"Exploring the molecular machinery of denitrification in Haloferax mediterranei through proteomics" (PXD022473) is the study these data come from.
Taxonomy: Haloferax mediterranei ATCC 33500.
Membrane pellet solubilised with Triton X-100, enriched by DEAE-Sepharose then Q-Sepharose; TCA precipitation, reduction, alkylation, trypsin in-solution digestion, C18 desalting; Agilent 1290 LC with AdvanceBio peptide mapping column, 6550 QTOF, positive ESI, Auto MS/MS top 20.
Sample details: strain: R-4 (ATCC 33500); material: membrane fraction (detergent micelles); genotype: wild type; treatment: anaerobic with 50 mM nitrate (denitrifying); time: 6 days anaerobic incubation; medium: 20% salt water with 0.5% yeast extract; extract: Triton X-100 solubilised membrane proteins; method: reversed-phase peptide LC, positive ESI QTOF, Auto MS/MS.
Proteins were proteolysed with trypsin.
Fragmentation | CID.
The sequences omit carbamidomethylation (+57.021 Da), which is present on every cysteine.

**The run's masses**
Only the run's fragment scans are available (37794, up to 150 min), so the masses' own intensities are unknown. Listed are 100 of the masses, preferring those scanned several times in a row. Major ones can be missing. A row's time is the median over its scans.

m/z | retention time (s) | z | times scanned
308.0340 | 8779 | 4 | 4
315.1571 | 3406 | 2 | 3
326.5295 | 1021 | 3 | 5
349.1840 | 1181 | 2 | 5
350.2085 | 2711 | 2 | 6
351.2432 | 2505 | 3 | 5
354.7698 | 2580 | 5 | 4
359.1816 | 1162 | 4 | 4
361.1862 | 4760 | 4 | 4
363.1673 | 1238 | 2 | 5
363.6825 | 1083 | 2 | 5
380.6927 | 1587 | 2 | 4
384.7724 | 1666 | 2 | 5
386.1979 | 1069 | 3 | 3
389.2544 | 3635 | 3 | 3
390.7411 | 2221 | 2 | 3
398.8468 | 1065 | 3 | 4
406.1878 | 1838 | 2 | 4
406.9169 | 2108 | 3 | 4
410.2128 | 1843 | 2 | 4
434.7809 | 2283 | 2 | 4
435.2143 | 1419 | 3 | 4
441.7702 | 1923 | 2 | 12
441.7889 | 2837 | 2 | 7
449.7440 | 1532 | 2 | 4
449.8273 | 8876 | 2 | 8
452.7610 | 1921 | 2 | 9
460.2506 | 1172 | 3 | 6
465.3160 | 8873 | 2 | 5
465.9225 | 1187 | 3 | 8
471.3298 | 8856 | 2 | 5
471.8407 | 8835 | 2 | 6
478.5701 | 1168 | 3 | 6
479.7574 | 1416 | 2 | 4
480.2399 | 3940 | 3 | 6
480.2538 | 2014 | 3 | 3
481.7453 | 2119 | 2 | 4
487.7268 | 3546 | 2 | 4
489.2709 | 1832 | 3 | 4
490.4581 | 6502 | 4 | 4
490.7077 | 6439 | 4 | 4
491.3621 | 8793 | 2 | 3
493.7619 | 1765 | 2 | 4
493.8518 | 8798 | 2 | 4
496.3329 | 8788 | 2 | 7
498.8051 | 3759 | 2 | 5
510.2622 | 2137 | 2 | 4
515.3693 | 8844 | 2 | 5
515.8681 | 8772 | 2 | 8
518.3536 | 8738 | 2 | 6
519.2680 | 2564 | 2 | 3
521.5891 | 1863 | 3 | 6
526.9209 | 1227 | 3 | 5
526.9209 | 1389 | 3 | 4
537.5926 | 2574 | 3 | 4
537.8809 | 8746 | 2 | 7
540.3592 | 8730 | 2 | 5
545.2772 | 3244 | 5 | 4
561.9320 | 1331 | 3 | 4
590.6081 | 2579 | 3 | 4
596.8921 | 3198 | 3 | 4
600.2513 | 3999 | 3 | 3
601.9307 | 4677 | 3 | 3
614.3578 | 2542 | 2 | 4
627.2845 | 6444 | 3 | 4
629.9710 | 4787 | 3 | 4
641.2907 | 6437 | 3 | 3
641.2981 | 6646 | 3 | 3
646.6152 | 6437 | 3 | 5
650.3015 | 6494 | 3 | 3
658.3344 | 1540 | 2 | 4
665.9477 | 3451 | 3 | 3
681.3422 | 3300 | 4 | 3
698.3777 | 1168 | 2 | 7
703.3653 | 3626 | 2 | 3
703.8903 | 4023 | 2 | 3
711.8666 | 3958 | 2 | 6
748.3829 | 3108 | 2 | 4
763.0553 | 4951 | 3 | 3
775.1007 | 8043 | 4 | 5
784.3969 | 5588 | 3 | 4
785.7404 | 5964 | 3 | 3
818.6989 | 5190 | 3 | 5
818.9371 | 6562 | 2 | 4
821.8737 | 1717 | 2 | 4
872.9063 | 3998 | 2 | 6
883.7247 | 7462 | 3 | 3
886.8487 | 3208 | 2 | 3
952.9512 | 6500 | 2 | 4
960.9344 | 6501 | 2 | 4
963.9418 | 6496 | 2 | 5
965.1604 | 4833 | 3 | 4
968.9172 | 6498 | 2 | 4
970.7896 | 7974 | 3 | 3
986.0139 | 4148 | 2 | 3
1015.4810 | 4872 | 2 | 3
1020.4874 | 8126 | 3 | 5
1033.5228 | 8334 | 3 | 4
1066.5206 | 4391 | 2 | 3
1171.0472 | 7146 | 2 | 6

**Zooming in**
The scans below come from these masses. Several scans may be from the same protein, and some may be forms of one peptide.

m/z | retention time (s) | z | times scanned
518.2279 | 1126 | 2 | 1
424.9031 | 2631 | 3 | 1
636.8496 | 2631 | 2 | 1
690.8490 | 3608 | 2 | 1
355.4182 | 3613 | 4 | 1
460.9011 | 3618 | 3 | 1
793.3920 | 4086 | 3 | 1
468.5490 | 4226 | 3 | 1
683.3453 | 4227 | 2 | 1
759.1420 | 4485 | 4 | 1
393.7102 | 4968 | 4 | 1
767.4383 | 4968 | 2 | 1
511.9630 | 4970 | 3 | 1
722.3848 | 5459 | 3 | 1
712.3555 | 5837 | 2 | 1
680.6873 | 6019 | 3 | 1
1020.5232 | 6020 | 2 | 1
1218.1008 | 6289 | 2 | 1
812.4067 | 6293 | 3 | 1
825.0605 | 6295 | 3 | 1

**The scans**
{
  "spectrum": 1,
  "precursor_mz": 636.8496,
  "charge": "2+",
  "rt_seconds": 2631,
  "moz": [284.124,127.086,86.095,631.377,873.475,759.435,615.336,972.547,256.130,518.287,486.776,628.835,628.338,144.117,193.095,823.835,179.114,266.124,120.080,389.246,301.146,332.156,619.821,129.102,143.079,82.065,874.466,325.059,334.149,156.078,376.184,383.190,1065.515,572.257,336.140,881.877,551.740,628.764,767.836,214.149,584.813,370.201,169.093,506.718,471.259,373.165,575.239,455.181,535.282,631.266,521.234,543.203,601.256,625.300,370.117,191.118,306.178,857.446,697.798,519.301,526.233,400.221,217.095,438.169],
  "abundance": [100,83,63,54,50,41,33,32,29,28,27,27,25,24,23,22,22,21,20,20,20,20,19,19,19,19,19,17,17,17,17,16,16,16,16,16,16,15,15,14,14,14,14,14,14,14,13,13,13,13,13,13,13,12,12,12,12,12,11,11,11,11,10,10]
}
ID: K(carb)EVNGALETIR 85%
From: ABC transporter substrate-binding protein (BM92_12990, M0IUF1)
Explained peaks:
- b2-NH3, 284.124
- Imm-L/I, 86.095
- y5, 631.377
- y8, 873.475
- y7, 759.435
- y9, 972.547
- y4, 518.287
- y9(2+), 486.776
- precursor-NH3(2+) 13C, 628.835
- precursor-NH3(2+), 628.338
- y3, 389.246
- b2, 301.146
- b3-NH3, 383.190
- b6-NH3, 625.300
- b3, 400.221

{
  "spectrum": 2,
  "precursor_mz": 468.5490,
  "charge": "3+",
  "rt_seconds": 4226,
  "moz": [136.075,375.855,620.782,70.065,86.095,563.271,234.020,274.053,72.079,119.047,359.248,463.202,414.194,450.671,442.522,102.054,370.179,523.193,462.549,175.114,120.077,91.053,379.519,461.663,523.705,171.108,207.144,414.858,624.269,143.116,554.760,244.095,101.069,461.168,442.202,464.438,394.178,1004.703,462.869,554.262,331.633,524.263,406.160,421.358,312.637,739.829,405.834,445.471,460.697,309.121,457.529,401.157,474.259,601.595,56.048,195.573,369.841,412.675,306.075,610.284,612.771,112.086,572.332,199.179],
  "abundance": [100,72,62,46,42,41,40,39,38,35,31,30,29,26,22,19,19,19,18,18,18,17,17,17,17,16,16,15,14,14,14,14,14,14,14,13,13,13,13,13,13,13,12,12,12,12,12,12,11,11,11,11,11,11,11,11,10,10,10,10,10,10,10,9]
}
ID: none found

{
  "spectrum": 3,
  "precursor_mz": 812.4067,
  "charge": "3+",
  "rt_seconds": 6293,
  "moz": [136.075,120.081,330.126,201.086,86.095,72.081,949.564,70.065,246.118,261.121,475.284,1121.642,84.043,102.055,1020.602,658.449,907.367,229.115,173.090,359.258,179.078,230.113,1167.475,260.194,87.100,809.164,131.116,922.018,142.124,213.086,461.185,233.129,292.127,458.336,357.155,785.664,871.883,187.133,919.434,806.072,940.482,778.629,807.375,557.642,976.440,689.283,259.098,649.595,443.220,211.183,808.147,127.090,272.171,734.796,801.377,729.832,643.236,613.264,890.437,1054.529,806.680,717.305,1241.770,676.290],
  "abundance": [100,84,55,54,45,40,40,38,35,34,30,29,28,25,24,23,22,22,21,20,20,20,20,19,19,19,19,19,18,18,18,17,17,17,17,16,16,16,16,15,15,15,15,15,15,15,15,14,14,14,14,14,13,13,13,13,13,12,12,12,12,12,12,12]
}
ID: AEEIDFSDPYFTAYQTVVVLK 99%
From: ABC transporter substrate-binding protein (BM92_12990, M0IUF1)
Explained peaks:
- Imm-Y, 136.075
- Imm-F, 120.081
- b3, 330.126
- b2, 201.086
- Imm-L/I, 86.095
- Imm-V, 72.081
- y8, 949.564
- Imm-P, 70.065
- internal PY, 261.121
- y8(2+), 475.284
- y10, 1121.642
- Imm-E-H2O, 84.043
- Imm-E, 102.055
- y9, 1020.602
- y6, 658.449
- b8, 907.367
- internal ID, 229.115
- a2, 173.090
- y3, 359.258
- internal QT, 230.113
- b10, 1167.475
- y2, 260.194
- internal DP, 213.086
- internal YQ, 292.127
- y4, 458.336
- b4, 443.220

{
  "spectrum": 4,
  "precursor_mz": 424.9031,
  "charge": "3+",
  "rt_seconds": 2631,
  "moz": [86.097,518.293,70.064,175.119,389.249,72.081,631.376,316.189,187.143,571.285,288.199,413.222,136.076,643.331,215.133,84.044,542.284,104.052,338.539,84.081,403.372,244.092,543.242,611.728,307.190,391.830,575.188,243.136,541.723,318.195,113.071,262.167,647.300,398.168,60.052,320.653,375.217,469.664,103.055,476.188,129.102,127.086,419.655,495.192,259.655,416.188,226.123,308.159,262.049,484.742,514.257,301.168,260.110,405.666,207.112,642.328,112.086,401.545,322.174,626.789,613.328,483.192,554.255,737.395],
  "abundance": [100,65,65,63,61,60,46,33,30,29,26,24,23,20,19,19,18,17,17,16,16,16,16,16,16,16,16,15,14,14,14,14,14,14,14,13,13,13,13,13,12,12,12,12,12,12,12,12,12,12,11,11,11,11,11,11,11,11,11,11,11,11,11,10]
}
Same neutral mass as scan 1, in a different charge state and at about the same time. Shared peaks include scan 1's y3, y4 and y5.
ID: K(carb)EVNGALETIR 65% / (carb)-KEVNGALETIR 10%
Same sequence; the site is what is uncertain.
From: ABC transporter substrate-binding protein (BM92_12990, M0IUF1), if the peptide is right
Explained peaks, assuming the first:
- Imm-L/I, 86.097
- y4, 518.293
- y1, 175.119
- y3, 389.249
- Imm-V, 72.081
- y5, 631.376
- y5(2+), 316.189
- b5, 571.285
- y2, 288.199
- Imm-E-H2O, 84.044
- y10-H2O(2+), 542.284
- y5-H2O(2+), 307.190
- internal LE, 243.136
- y4(2+), 259.655
- b9-NH3(2+), 484.742
- b4, 514.257
- b6, 642.328
- Imm-R-NH3, 112.086
- b5-NH3, 554.255
- b7-H2O, 737.395

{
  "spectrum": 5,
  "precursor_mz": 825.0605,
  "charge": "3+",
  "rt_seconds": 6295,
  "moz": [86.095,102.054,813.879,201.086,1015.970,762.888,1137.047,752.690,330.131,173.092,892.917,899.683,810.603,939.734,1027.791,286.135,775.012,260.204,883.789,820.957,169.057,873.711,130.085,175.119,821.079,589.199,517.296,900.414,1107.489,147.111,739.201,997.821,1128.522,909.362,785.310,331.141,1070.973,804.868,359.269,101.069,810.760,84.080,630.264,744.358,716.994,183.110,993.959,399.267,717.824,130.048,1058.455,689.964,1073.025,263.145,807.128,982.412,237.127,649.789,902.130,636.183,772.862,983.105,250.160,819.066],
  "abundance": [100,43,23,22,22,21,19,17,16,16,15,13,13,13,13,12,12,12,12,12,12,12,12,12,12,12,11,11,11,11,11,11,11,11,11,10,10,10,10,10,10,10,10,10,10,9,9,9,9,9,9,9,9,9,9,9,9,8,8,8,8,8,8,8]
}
ID: unassigned

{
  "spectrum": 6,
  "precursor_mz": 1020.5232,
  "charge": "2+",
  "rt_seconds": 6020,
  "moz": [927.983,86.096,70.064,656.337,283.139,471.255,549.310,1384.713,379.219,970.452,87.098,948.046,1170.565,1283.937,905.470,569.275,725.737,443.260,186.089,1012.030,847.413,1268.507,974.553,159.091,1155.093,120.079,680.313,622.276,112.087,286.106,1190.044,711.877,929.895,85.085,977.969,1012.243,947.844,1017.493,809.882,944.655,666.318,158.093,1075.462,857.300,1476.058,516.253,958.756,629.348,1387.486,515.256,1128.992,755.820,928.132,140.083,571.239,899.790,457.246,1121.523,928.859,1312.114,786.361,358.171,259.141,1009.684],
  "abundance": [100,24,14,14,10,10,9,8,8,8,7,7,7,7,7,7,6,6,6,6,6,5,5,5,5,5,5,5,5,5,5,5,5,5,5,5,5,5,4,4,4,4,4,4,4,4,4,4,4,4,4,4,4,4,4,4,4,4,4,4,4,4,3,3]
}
ID: NAPPYLTLTVEEYGIGFR 90%
From: ABC transporter substrate-binding protein (BM92_12990, M0IUF1)
Explained peaks:
- y16(2+), 927.983
- Imm-L/I, 86.096
- Imm-P, 70.064
- b6, 656.337
- b3, 283.139
- internal PPYL, 471.255
- y5, 549.310
- y12, 1384.713
- y8, 970.452
- y10, 1170.565
- b2, 186.089
- precursor-NH3(2+), 1012.030
- Imm-F, 120.079
- Imm-R-NH3, 112.087
- a2, 158.093

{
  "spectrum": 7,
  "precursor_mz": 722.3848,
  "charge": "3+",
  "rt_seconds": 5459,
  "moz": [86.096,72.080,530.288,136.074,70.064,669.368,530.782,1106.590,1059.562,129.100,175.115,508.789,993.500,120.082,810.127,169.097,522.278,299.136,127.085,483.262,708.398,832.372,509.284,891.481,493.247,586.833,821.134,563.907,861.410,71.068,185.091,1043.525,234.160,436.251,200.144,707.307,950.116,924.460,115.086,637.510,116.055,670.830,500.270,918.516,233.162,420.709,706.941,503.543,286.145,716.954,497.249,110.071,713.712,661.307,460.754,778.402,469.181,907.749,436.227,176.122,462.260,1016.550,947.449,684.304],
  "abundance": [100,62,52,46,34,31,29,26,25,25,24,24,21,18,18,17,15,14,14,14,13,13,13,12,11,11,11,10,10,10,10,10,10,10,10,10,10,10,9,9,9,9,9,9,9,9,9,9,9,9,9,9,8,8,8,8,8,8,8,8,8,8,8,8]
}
ID: FKPTSFDGIIPALK(carb)NGNFR 40%
From: ABC transporter substrate-binding protein (BM92_12990, M0IUF1), if the peptide is right
Explained peaks:
- Imm-L/I, 86.096
- y9(2+), 530.288
- Imm-P, 70.064
- b10, 1106.590
- y9, 1059.562
- b9, 993.500
- Imm-F, 120.082
- y7, 891.481
- y4, 493.247
- y10(2+), 586.833
- b9(2+), 497.249
- y6, 778.402
- y3, 436.227

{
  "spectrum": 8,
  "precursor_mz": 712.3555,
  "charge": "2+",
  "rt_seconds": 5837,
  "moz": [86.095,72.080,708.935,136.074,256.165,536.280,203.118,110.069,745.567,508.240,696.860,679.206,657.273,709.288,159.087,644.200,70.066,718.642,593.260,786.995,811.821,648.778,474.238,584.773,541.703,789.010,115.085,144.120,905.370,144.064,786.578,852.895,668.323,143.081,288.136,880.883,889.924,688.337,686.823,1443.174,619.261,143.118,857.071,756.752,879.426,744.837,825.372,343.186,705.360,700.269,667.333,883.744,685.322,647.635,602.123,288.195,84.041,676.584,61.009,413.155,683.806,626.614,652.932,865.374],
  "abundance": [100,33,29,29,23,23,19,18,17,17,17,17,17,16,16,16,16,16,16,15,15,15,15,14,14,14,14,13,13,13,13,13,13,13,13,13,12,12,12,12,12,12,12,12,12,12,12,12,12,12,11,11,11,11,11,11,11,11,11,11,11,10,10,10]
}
ID: unknown

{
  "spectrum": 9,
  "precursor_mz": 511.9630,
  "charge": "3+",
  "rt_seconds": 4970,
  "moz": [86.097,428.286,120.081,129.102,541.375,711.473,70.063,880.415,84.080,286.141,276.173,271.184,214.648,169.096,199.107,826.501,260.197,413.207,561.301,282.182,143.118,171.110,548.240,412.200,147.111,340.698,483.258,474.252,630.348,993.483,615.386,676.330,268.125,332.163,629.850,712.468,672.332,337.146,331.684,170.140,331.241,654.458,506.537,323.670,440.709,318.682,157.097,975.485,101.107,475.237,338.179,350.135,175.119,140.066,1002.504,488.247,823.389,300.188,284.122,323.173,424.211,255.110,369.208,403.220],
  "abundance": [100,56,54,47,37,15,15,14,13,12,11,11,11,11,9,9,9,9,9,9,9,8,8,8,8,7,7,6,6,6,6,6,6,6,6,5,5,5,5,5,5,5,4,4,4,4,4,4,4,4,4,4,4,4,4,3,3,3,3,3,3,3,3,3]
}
ID: FKPTSFDGIIPALK 99%
From: ABC transporter substrate-binding protein (BM92_12990, M0IUF1)
Explained peaks:
- Imm-L/I, 86.097
- y4, 428.286
- Imm-F, 120.081
- y1-H2O, 129.102
- y5, 541.375
- y7, 711.473
- Imm-P, 70.063
- b8, 880.415
- Imm-K-NH3, 84.080
- internal PTS, 286.141
- b2, 276.173
- y5(2+), 271.184
- y4(2+), 214.648
- internal PA, 169.096
- internal PT, 199.107
- y8, 826.501
- y2, 260.197
- b5, 561.301
- internal IPA, 282.182
- b7(2+), 412.200
- y1, 147.111
- y12(2+) 13C, 630.348
- y12(2+), 629.850
- y3, 331.241
- y6, 654.458
- b8(2+), 440.709
- b9-H2O, 975.485
- Imm-K, 101.107
- internal SFD, 350.135
- b9-H2O(2+), 488.247
- b7, 823.389

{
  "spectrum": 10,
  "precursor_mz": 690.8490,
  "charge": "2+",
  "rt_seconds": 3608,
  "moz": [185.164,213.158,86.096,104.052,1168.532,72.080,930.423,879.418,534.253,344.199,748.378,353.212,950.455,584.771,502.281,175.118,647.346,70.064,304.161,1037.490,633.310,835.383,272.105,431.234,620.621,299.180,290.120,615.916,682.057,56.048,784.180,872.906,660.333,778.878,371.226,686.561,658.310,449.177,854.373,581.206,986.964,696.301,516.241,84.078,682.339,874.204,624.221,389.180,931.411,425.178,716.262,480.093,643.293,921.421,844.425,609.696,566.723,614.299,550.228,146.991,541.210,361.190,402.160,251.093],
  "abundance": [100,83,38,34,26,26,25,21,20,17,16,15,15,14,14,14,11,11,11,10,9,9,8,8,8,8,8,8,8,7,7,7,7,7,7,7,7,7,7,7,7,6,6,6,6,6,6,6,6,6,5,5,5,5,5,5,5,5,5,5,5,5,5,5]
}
ID: VIMSAMTITEER 99%
From: ABC transporter substrate-binding protein (BM92_12990, M0IUF1)
Explained peaks:
- a2, 185.164
- b2, 213.158
- Imm-L/I, 86.096
- Imm-M, 104.052
- y10, 1168.532
- Imm-V, 72.080
- y7, 879.418
- y4, 534.253
- b3, 344.199
- y6, 748.378
- y8, 950.455
- y10(2+), 584.771
- y1, 175.118
- y5, 647.346
- y2, 304.161
- y9, 1037.490
- b6, 633.310
- b4, 431.234
- y4-H2O, 516.241
- precursor-NH3(2+), 682.339

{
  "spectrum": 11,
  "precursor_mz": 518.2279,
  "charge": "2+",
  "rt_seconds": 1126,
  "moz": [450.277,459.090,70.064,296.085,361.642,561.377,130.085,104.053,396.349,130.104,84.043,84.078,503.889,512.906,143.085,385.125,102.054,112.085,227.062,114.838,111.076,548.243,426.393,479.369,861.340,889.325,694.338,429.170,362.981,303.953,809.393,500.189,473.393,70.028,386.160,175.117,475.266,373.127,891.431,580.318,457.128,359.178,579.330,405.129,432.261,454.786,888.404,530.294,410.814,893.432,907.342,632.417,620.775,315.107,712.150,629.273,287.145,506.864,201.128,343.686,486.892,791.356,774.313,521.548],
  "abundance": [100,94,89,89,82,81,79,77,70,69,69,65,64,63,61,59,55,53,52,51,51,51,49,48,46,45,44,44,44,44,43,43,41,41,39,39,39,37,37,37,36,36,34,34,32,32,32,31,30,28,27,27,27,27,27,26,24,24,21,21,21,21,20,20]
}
ID: (pyro)-QDDDEFRK 30%
From: ABC transporter substrate-binding protein (BM92_12990, M0IUF1), if the peptide is right
Explained peaks:
- y3, 450.277
- y1-NH3, 130.085
- a1, 84.043
- Imm-E, 102.054
- a7, 861.340
- b7, 889.325
- y5, 694.338
- y6, 809.393
- b4, 457.128
- y4, 579.330
- y6-H2O, 791.356

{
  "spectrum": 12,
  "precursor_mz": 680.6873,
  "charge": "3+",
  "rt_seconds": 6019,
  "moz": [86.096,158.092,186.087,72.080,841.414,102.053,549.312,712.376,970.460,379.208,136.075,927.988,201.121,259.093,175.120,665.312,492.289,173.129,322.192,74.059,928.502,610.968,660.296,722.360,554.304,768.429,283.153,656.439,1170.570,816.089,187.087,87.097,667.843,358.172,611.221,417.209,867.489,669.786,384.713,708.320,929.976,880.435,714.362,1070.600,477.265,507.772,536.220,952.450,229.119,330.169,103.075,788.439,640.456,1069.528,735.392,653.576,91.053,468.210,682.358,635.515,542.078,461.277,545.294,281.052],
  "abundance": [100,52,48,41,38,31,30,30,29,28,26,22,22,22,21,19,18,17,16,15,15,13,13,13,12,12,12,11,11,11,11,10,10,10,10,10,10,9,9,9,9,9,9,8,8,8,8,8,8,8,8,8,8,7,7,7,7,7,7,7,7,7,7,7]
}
The same neutral mass as scan 6, at another charge and at about the same time. The peaks in common include that scan's b2, y5, y8, y10 and y16(2+).
ID: NAPPYLTLTVEEYGIGFR 99%
From: ABC transporter substrate-binding protein (BM92_12990, M0IUF1)
Explained peaks:
- Imm-L/I, 86.096
- a2, 158.092
- b2, 186.087
- Imm-V, 72.080
- y7, 841.414
- y5, 549.312
- y6, 712.376
- y8, 970.460
- y3, 379.208
- Imm-Y, 136.075
- y16(2+), 927.988
- internal TV, 201.121
- internal EE, 259.093
- y1, 175.120
- y4, 492.289
- internal TV-CO, 173.129
- y2, 322.192
- Imm-T, 74.059
- y10, 1170.570
- b10, 1070.600
- y8-H2O, 952.450
- internal VE, 229.119
- y9, 1069.528

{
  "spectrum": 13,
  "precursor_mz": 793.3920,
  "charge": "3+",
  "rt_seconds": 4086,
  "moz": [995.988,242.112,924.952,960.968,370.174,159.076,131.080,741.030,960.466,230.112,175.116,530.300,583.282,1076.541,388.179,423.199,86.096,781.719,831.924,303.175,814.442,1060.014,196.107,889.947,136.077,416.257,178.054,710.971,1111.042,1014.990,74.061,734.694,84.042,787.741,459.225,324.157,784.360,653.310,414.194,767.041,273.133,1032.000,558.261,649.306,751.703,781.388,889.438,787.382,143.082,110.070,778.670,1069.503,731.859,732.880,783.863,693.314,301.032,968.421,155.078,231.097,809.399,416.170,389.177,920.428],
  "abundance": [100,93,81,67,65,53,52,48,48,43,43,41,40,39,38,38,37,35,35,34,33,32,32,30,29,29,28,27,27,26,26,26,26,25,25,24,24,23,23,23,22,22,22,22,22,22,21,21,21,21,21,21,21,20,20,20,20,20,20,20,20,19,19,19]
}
ID: GTTGAAAADSLKEEFDGNLNIQR 99%
From: ABC transporter substrate-binding protein (BM92_12990, M0IUF1)
Explained peaks:
- y18(2+), 995.988
- b3-H2O, 242.112
- y16(2+), 924.952
- y17(2+) 13C, 960.968
- b5-H2O, 370.174
- b2, 159.076
- a2, 131.080
- y17(2+), 960.466
- internal TGA, 230.112
- y1, 175.116
- y4, 530.300
- b8-H2O, 583.282
- y9, 1076.541
- b5, 388.179
- Imm-L/I, 86.096
- y14(2+), 831.924
- y2, 303.175
- y7, 814.442
- y20(2+), 1060.014
- y15(2+) 13C, 889.947
- y3, 416.257
- Imm-T, 74.061
- b6, 459.225
- y15(2+), 889.438
- precursor-H2O(3+), 787.382
- internal AA, 143.082
- y12(2+), 731.859

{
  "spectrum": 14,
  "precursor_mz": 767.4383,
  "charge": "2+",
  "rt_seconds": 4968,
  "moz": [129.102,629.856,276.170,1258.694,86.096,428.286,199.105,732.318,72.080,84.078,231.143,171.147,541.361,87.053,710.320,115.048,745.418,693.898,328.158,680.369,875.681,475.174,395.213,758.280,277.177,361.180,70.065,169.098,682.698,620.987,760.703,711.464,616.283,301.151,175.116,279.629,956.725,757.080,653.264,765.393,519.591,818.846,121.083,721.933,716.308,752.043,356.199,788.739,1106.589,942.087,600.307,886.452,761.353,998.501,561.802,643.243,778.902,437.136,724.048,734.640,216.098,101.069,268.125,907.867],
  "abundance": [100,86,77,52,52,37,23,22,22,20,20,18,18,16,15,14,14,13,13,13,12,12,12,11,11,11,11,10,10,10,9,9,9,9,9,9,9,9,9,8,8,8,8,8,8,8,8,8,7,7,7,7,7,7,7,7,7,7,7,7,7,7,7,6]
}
The same neutral mass as scan 9, in a different charge state and at about the same time. Shared peaks include that scan's b2, y4, y5, y7 and y12(2+).
ID: FKPTSFDGIIPALK 90%
From: ABC transporter substrate-binding protein (BM92_12990, M0IUF1)
Explained peaks:
- y1-H2O, 129.102
- y12(2+), 629.856
- b2, 276.170
- y12, 1258.694
- Imm-L/I, 86.096
- y4, 428.286
- y5, 541.361
- y13(2+), 693.898
- Imm-P, 70.065
- y7, 711.464
- b3-NH3, 356.199
- b10, 1106.589

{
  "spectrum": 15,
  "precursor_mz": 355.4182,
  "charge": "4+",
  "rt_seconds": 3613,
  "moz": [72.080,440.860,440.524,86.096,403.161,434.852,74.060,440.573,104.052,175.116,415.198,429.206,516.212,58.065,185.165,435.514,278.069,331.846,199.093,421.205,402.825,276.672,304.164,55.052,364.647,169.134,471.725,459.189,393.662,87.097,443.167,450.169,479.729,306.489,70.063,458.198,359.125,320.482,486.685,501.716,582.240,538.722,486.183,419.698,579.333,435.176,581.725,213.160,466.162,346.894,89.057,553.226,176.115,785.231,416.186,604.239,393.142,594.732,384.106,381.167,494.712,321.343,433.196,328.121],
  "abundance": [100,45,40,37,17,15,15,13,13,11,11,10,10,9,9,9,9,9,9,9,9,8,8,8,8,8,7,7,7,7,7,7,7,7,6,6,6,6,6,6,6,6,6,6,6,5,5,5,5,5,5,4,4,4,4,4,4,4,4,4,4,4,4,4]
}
ID: unidentified

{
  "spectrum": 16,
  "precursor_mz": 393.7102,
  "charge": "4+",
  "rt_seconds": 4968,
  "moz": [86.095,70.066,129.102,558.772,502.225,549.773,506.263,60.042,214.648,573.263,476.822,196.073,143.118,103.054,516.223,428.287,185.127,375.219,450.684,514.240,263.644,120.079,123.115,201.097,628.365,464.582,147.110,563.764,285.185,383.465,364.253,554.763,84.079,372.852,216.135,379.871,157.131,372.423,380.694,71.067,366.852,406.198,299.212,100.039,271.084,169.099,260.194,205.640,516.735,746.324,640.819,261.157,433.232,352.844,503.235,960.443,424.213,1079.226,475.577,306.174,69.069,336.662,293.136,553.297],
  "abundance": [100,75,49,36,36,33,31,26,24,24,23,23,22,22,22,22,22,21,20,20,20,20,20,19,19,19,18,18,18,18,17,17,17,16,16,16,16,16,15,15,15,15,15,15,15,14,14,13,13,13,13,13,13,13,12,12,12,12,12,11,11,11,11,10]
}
ID: FKPTSFDGIIPALK and a calcium ion in place of two protons (+37.947 Da), position not fixed by the fragments 40%
From: ABC transporter substrate-binding protein (BM92_12990, M0IUF1), if the peptide is right
Explained peaks:
- Imm-L/I, 86.095
- Imm-P, 70.066
- y1-H2O, 129.102
- y10(2+), 549.773
- y9(2+), 506.263
- y4(2+), 214.648
- b9(2+), 516.223
- y4, 428.287
- b8-H2O(2+), 450.684
- Imm-F, 120.079
- b10-H2O(2+), 563.764
- y2, 260.194
- y8-NH3(2+), 424.213

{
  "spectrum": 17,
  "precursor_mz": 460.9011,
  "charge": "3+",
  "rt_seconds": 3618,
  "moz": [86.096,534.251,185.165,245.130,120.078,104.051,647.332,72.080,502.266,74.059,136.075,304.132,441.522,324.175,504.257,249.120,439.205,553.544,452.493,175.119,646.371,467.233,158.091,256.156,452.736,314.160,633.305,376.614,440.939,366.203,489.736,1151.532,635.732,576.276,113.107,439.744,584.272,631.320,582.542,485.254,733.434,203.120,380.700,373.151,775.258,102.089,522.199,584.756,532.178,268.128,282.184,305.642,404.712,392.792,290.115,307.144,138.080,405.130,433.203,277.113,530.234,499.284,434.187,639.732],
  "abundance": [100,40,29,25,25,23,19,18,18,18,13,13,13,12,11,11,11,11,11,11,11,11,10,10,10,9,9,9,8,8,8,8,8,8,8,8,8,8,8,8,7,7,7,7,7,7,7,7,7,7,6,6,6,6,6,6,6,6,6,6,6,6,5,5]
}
The same neutral mass as scan 10, at another charge and at about the same time. Shared peaks include scan 10's b6, y1, y4 and y5.
ID: VIMSAMTITEER 99%
From: ABC transporter substrate-binding protein (BM92_12990, M0IUF1)
Explained peaks:
- Imm-L/I, 86.096
- y4, 534.251
- a2, 185.165
- Imm-M, 104.051
- y5, 647.332
- Imm-V, 72.080
- b5, 502.266
- Imm-T, 74.059
- internal AMT, 304.132
- y5(2+), 324.175
- y1, 175.119
- y1-NH3, 158.091
- b6, 633.305
- internal MSA, 290.115
- y3, 433.203

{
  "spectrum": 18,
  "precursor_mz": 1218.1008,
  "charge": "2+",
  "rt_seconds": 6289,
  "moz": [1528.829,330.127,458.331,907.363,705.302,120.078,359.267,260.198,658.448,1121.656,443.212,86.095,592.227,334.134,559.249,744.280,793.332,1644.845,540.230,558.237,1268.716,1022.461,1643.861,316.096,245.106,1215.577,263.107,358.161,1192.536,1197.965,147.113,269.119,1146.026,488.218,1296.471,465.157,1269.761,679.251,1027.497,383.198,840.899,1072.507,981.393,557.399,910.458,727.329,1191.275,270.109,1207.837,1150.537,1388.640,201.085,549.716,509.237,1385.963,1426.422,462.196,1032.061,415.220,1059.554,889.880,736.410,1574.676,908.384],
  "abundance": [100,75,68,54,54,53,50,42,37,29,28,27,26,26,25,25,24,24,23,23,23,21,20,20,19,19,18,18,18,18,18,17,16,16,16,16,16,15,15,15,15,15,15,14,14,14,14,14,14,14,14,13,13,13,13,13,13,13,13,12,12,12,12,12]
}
The same neutral mass as scan 3, in a different charge state and at about the same time. The peaks in common include scan 3's b3, b4, b8, y2, y3, y4, y6 and y10.
ID: AEEIDFSDPYFTAYQTVVVLK 99%
From: ABC transporter substrate-binding protein (BM92_12990, M0IUF1)
Explained peaks:
- y13, 1528.829
- b3, 330.127
- y4, 458.331
- b8, 907.363
- b6, 705.302
- Imm-F, 120.078
- y3, 359.267
- y2, 260.198
- y6, 658.448
- y10, 1121.656
- b4, 443.212
- Imm-L/I, 86.095
- b5-H2O, 540.230
- b5, 558.237
- y11, 1268.716
- y14, 1643.861
- internal EID, 358.161
- y1, 147.113
- internal DFSD, 465.157
- y5, 557.399
- b2, 201.085
- internal PYFT, 509.237
- a4, 415.220

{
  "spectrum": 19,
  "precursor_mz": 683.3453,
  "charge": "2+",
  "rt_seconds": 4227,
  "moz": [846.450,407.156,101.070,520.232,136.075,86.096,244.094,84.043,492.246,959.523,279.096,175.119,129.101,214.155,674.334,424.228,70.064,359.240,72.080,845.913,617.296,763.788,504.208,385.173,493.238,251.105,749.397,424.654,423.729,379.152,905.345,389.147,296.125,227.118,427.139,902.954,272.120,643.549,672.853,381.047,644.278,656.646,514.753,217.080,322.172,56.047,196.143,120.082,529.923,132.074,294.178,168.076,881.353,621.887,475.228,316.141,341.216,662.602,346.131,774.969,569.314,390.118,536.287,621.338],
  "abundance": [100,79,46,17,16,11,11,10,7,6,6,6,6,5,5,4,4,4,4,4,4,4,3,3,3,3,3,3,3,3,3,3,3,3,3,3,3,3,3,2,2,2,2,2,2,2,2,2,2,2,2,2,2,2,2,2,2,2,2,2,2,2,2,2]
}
ID: YDQIPGAFDALR 99%
From: ABC transporter substrate-binding protein (BM92_12990, M0IUF1)
Explained peaks:
- y8, 846.450
- b3, 407.156
- Imm-Q, 101.070
- b4, 520.232
- Imm-Y, 136.075
- Imm-L/I, 86.096
- internal DQ, 244.094
- a4, 492.246
- y9, 959.523
- b2, 279.096
- y1, 175.119
- precursor-H2O(2+), 674.334
- Imm-P, 70.064
- y3, 359.240
- b5, 617.296
- a2, 251.105
- y7, 749.397
- y8(2+), 423.729
- b3-H2O, 389.147
- Imm-F, 120.082
- y5, 621.338

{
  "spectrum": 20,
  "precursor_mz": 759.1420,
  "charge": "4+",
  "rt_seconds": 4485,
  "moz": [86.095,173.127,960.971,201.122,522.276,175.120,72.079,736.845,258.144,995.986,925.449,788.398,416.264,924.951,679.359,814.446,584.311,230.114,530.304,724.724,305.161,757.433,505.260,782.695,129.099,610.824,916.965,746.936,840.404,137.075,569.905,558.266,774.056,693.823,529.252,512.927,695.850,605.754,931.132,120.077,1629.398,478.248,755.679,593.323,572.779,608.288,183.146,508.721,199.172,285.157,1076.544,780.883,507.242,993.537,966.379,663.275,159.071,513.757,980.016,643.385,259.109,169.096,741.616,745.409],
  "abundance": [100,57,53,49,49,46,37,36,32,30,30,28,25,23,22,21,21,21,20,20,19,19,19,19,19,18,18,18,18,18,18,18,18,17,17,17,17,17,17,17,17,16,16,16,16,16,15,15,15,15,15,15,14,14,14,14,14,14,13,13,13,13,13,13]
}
ID: TVGVQK(carb)GTTGAAAADSLKEEFDGNLNIQR 35%
From: ABC transporter substrate-binding protein (BM92_12990, M0IUF1), if the peptide is right
Explained peaks:
- Imm-L/I, 86.095
- a2, 173.127
- b2, 201.122
- b11(2+), 522.276
- y1, 175.120
- Imm-V, 72.079
- b3, 258.144
- y18(2+), 995.986
- y16(2+) 13C, 925.449
- y13(2+), 788.398
- y3, 416.264
- y16(2+), 924.951
- b8, 814.446
- b13-H2O(2+), 584.311
- internal TGA, 230.114
- y4, 530.304
- y6, 757.433
- b10-NH3(2+), 478.248
- b13(2+), 593.323
- internal GVQ, 285.157
- y9, 1076.544
- b11-NH3(2+), 513.757
- y5, 643.385

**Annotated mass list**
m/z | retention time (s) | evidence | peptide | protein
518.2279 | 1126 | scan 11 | (pyro)-QDDDEFRK (only a guess) | ABC transporter substrate-binding protein (M0IUF1), if the peptide is right
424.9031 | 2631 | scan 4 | K(carb)EVNGALETIR (uncertain) | ABC transporter substrate-binding protein (M0IUF1), if the peptide is right
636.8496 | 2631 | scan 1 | K(carb)EVNGALETIR | ABC transporter substrate-binding protein (M0IUF1)
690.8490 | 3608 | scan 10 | VIMSAMTITEER | ABC transporter substrate-binding protein (M0IUF1)
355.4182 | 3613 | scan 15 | not assigned | -
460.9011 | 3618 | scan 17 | VIMSAMTITEER | ABC transporter substrate-binding protein (M0IUF1)
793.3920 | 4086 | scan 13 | GTTGAAAADSLKEEFDGNLNIQR | ABC transporter substrate-binding protein (M0IUF1)
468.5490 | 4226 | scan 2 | not assigned | -
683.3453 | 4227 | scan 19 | YDQIPGAFDALR | ABC transporter substrate-binding protein (M0IUF1)
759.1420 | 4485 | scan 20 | TVGVQK(carb)GTTGAAAADSLKEEFDGNLNIQR (only a guess) | ABC transporter substrate-binding protein (M0IUF1), if the peptide is right
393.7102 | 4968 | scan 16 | FKPTSFDGIIPALK, carrying a calcium ion in place of two protons (+37.947 Da) at an undetermined site (only a guess) | ABC transporter substrate-binding protein (M0IUF1), if the peptide is right
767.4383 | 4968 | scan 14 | FKPTSFDGIIPALK | ABC transporter substrate-binding protein (M0IUF1)
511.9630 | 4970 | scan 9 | FKPTSFDGIIPALK | ABC transporter substrate-binding protein (M0IUF1)
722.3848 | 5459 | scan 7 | FKPTSFDGIIPALK(carb)NGNFR (only a guess) | ABC transporter substrate-binding protein (M0IUF1), if the peptide is right
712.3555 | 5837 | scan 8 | not assigned | -
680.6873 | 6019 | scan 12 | NAPPYLTLTVEEYGIGFR | ABC transporter substrate-binding protein (M0IUF1)
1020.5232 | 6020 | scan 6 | NAPPYLTLTVEEYGIGFR | ABC transporter substrate-binding protein (M0IUF1)
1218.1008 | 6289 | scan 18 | AEEIDFSDPYFTAYQTVVVLK | ABC transporter substrate-binding protein (M0IUF1)
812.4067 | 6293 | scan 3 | AEEIDFSDPYFTAYQTVVVLK | ABC transporter substrate-binding protein (M0IUF1)
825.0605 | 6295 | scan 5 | not assigned | -

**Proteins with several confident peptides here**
- Scans 1, 3, 6, 9, 10, 12, 13, 14, 17, 18 and 19: 7 peptides of ABC transporter substrate-binding protein (BM92_12990, M0IUF1). These scans cover residues 71-84, 90-122, 142-176, 215-232 and 240-250 of its 265 residues. Scans 4, 7, 11, 16 and 20 may belong here too.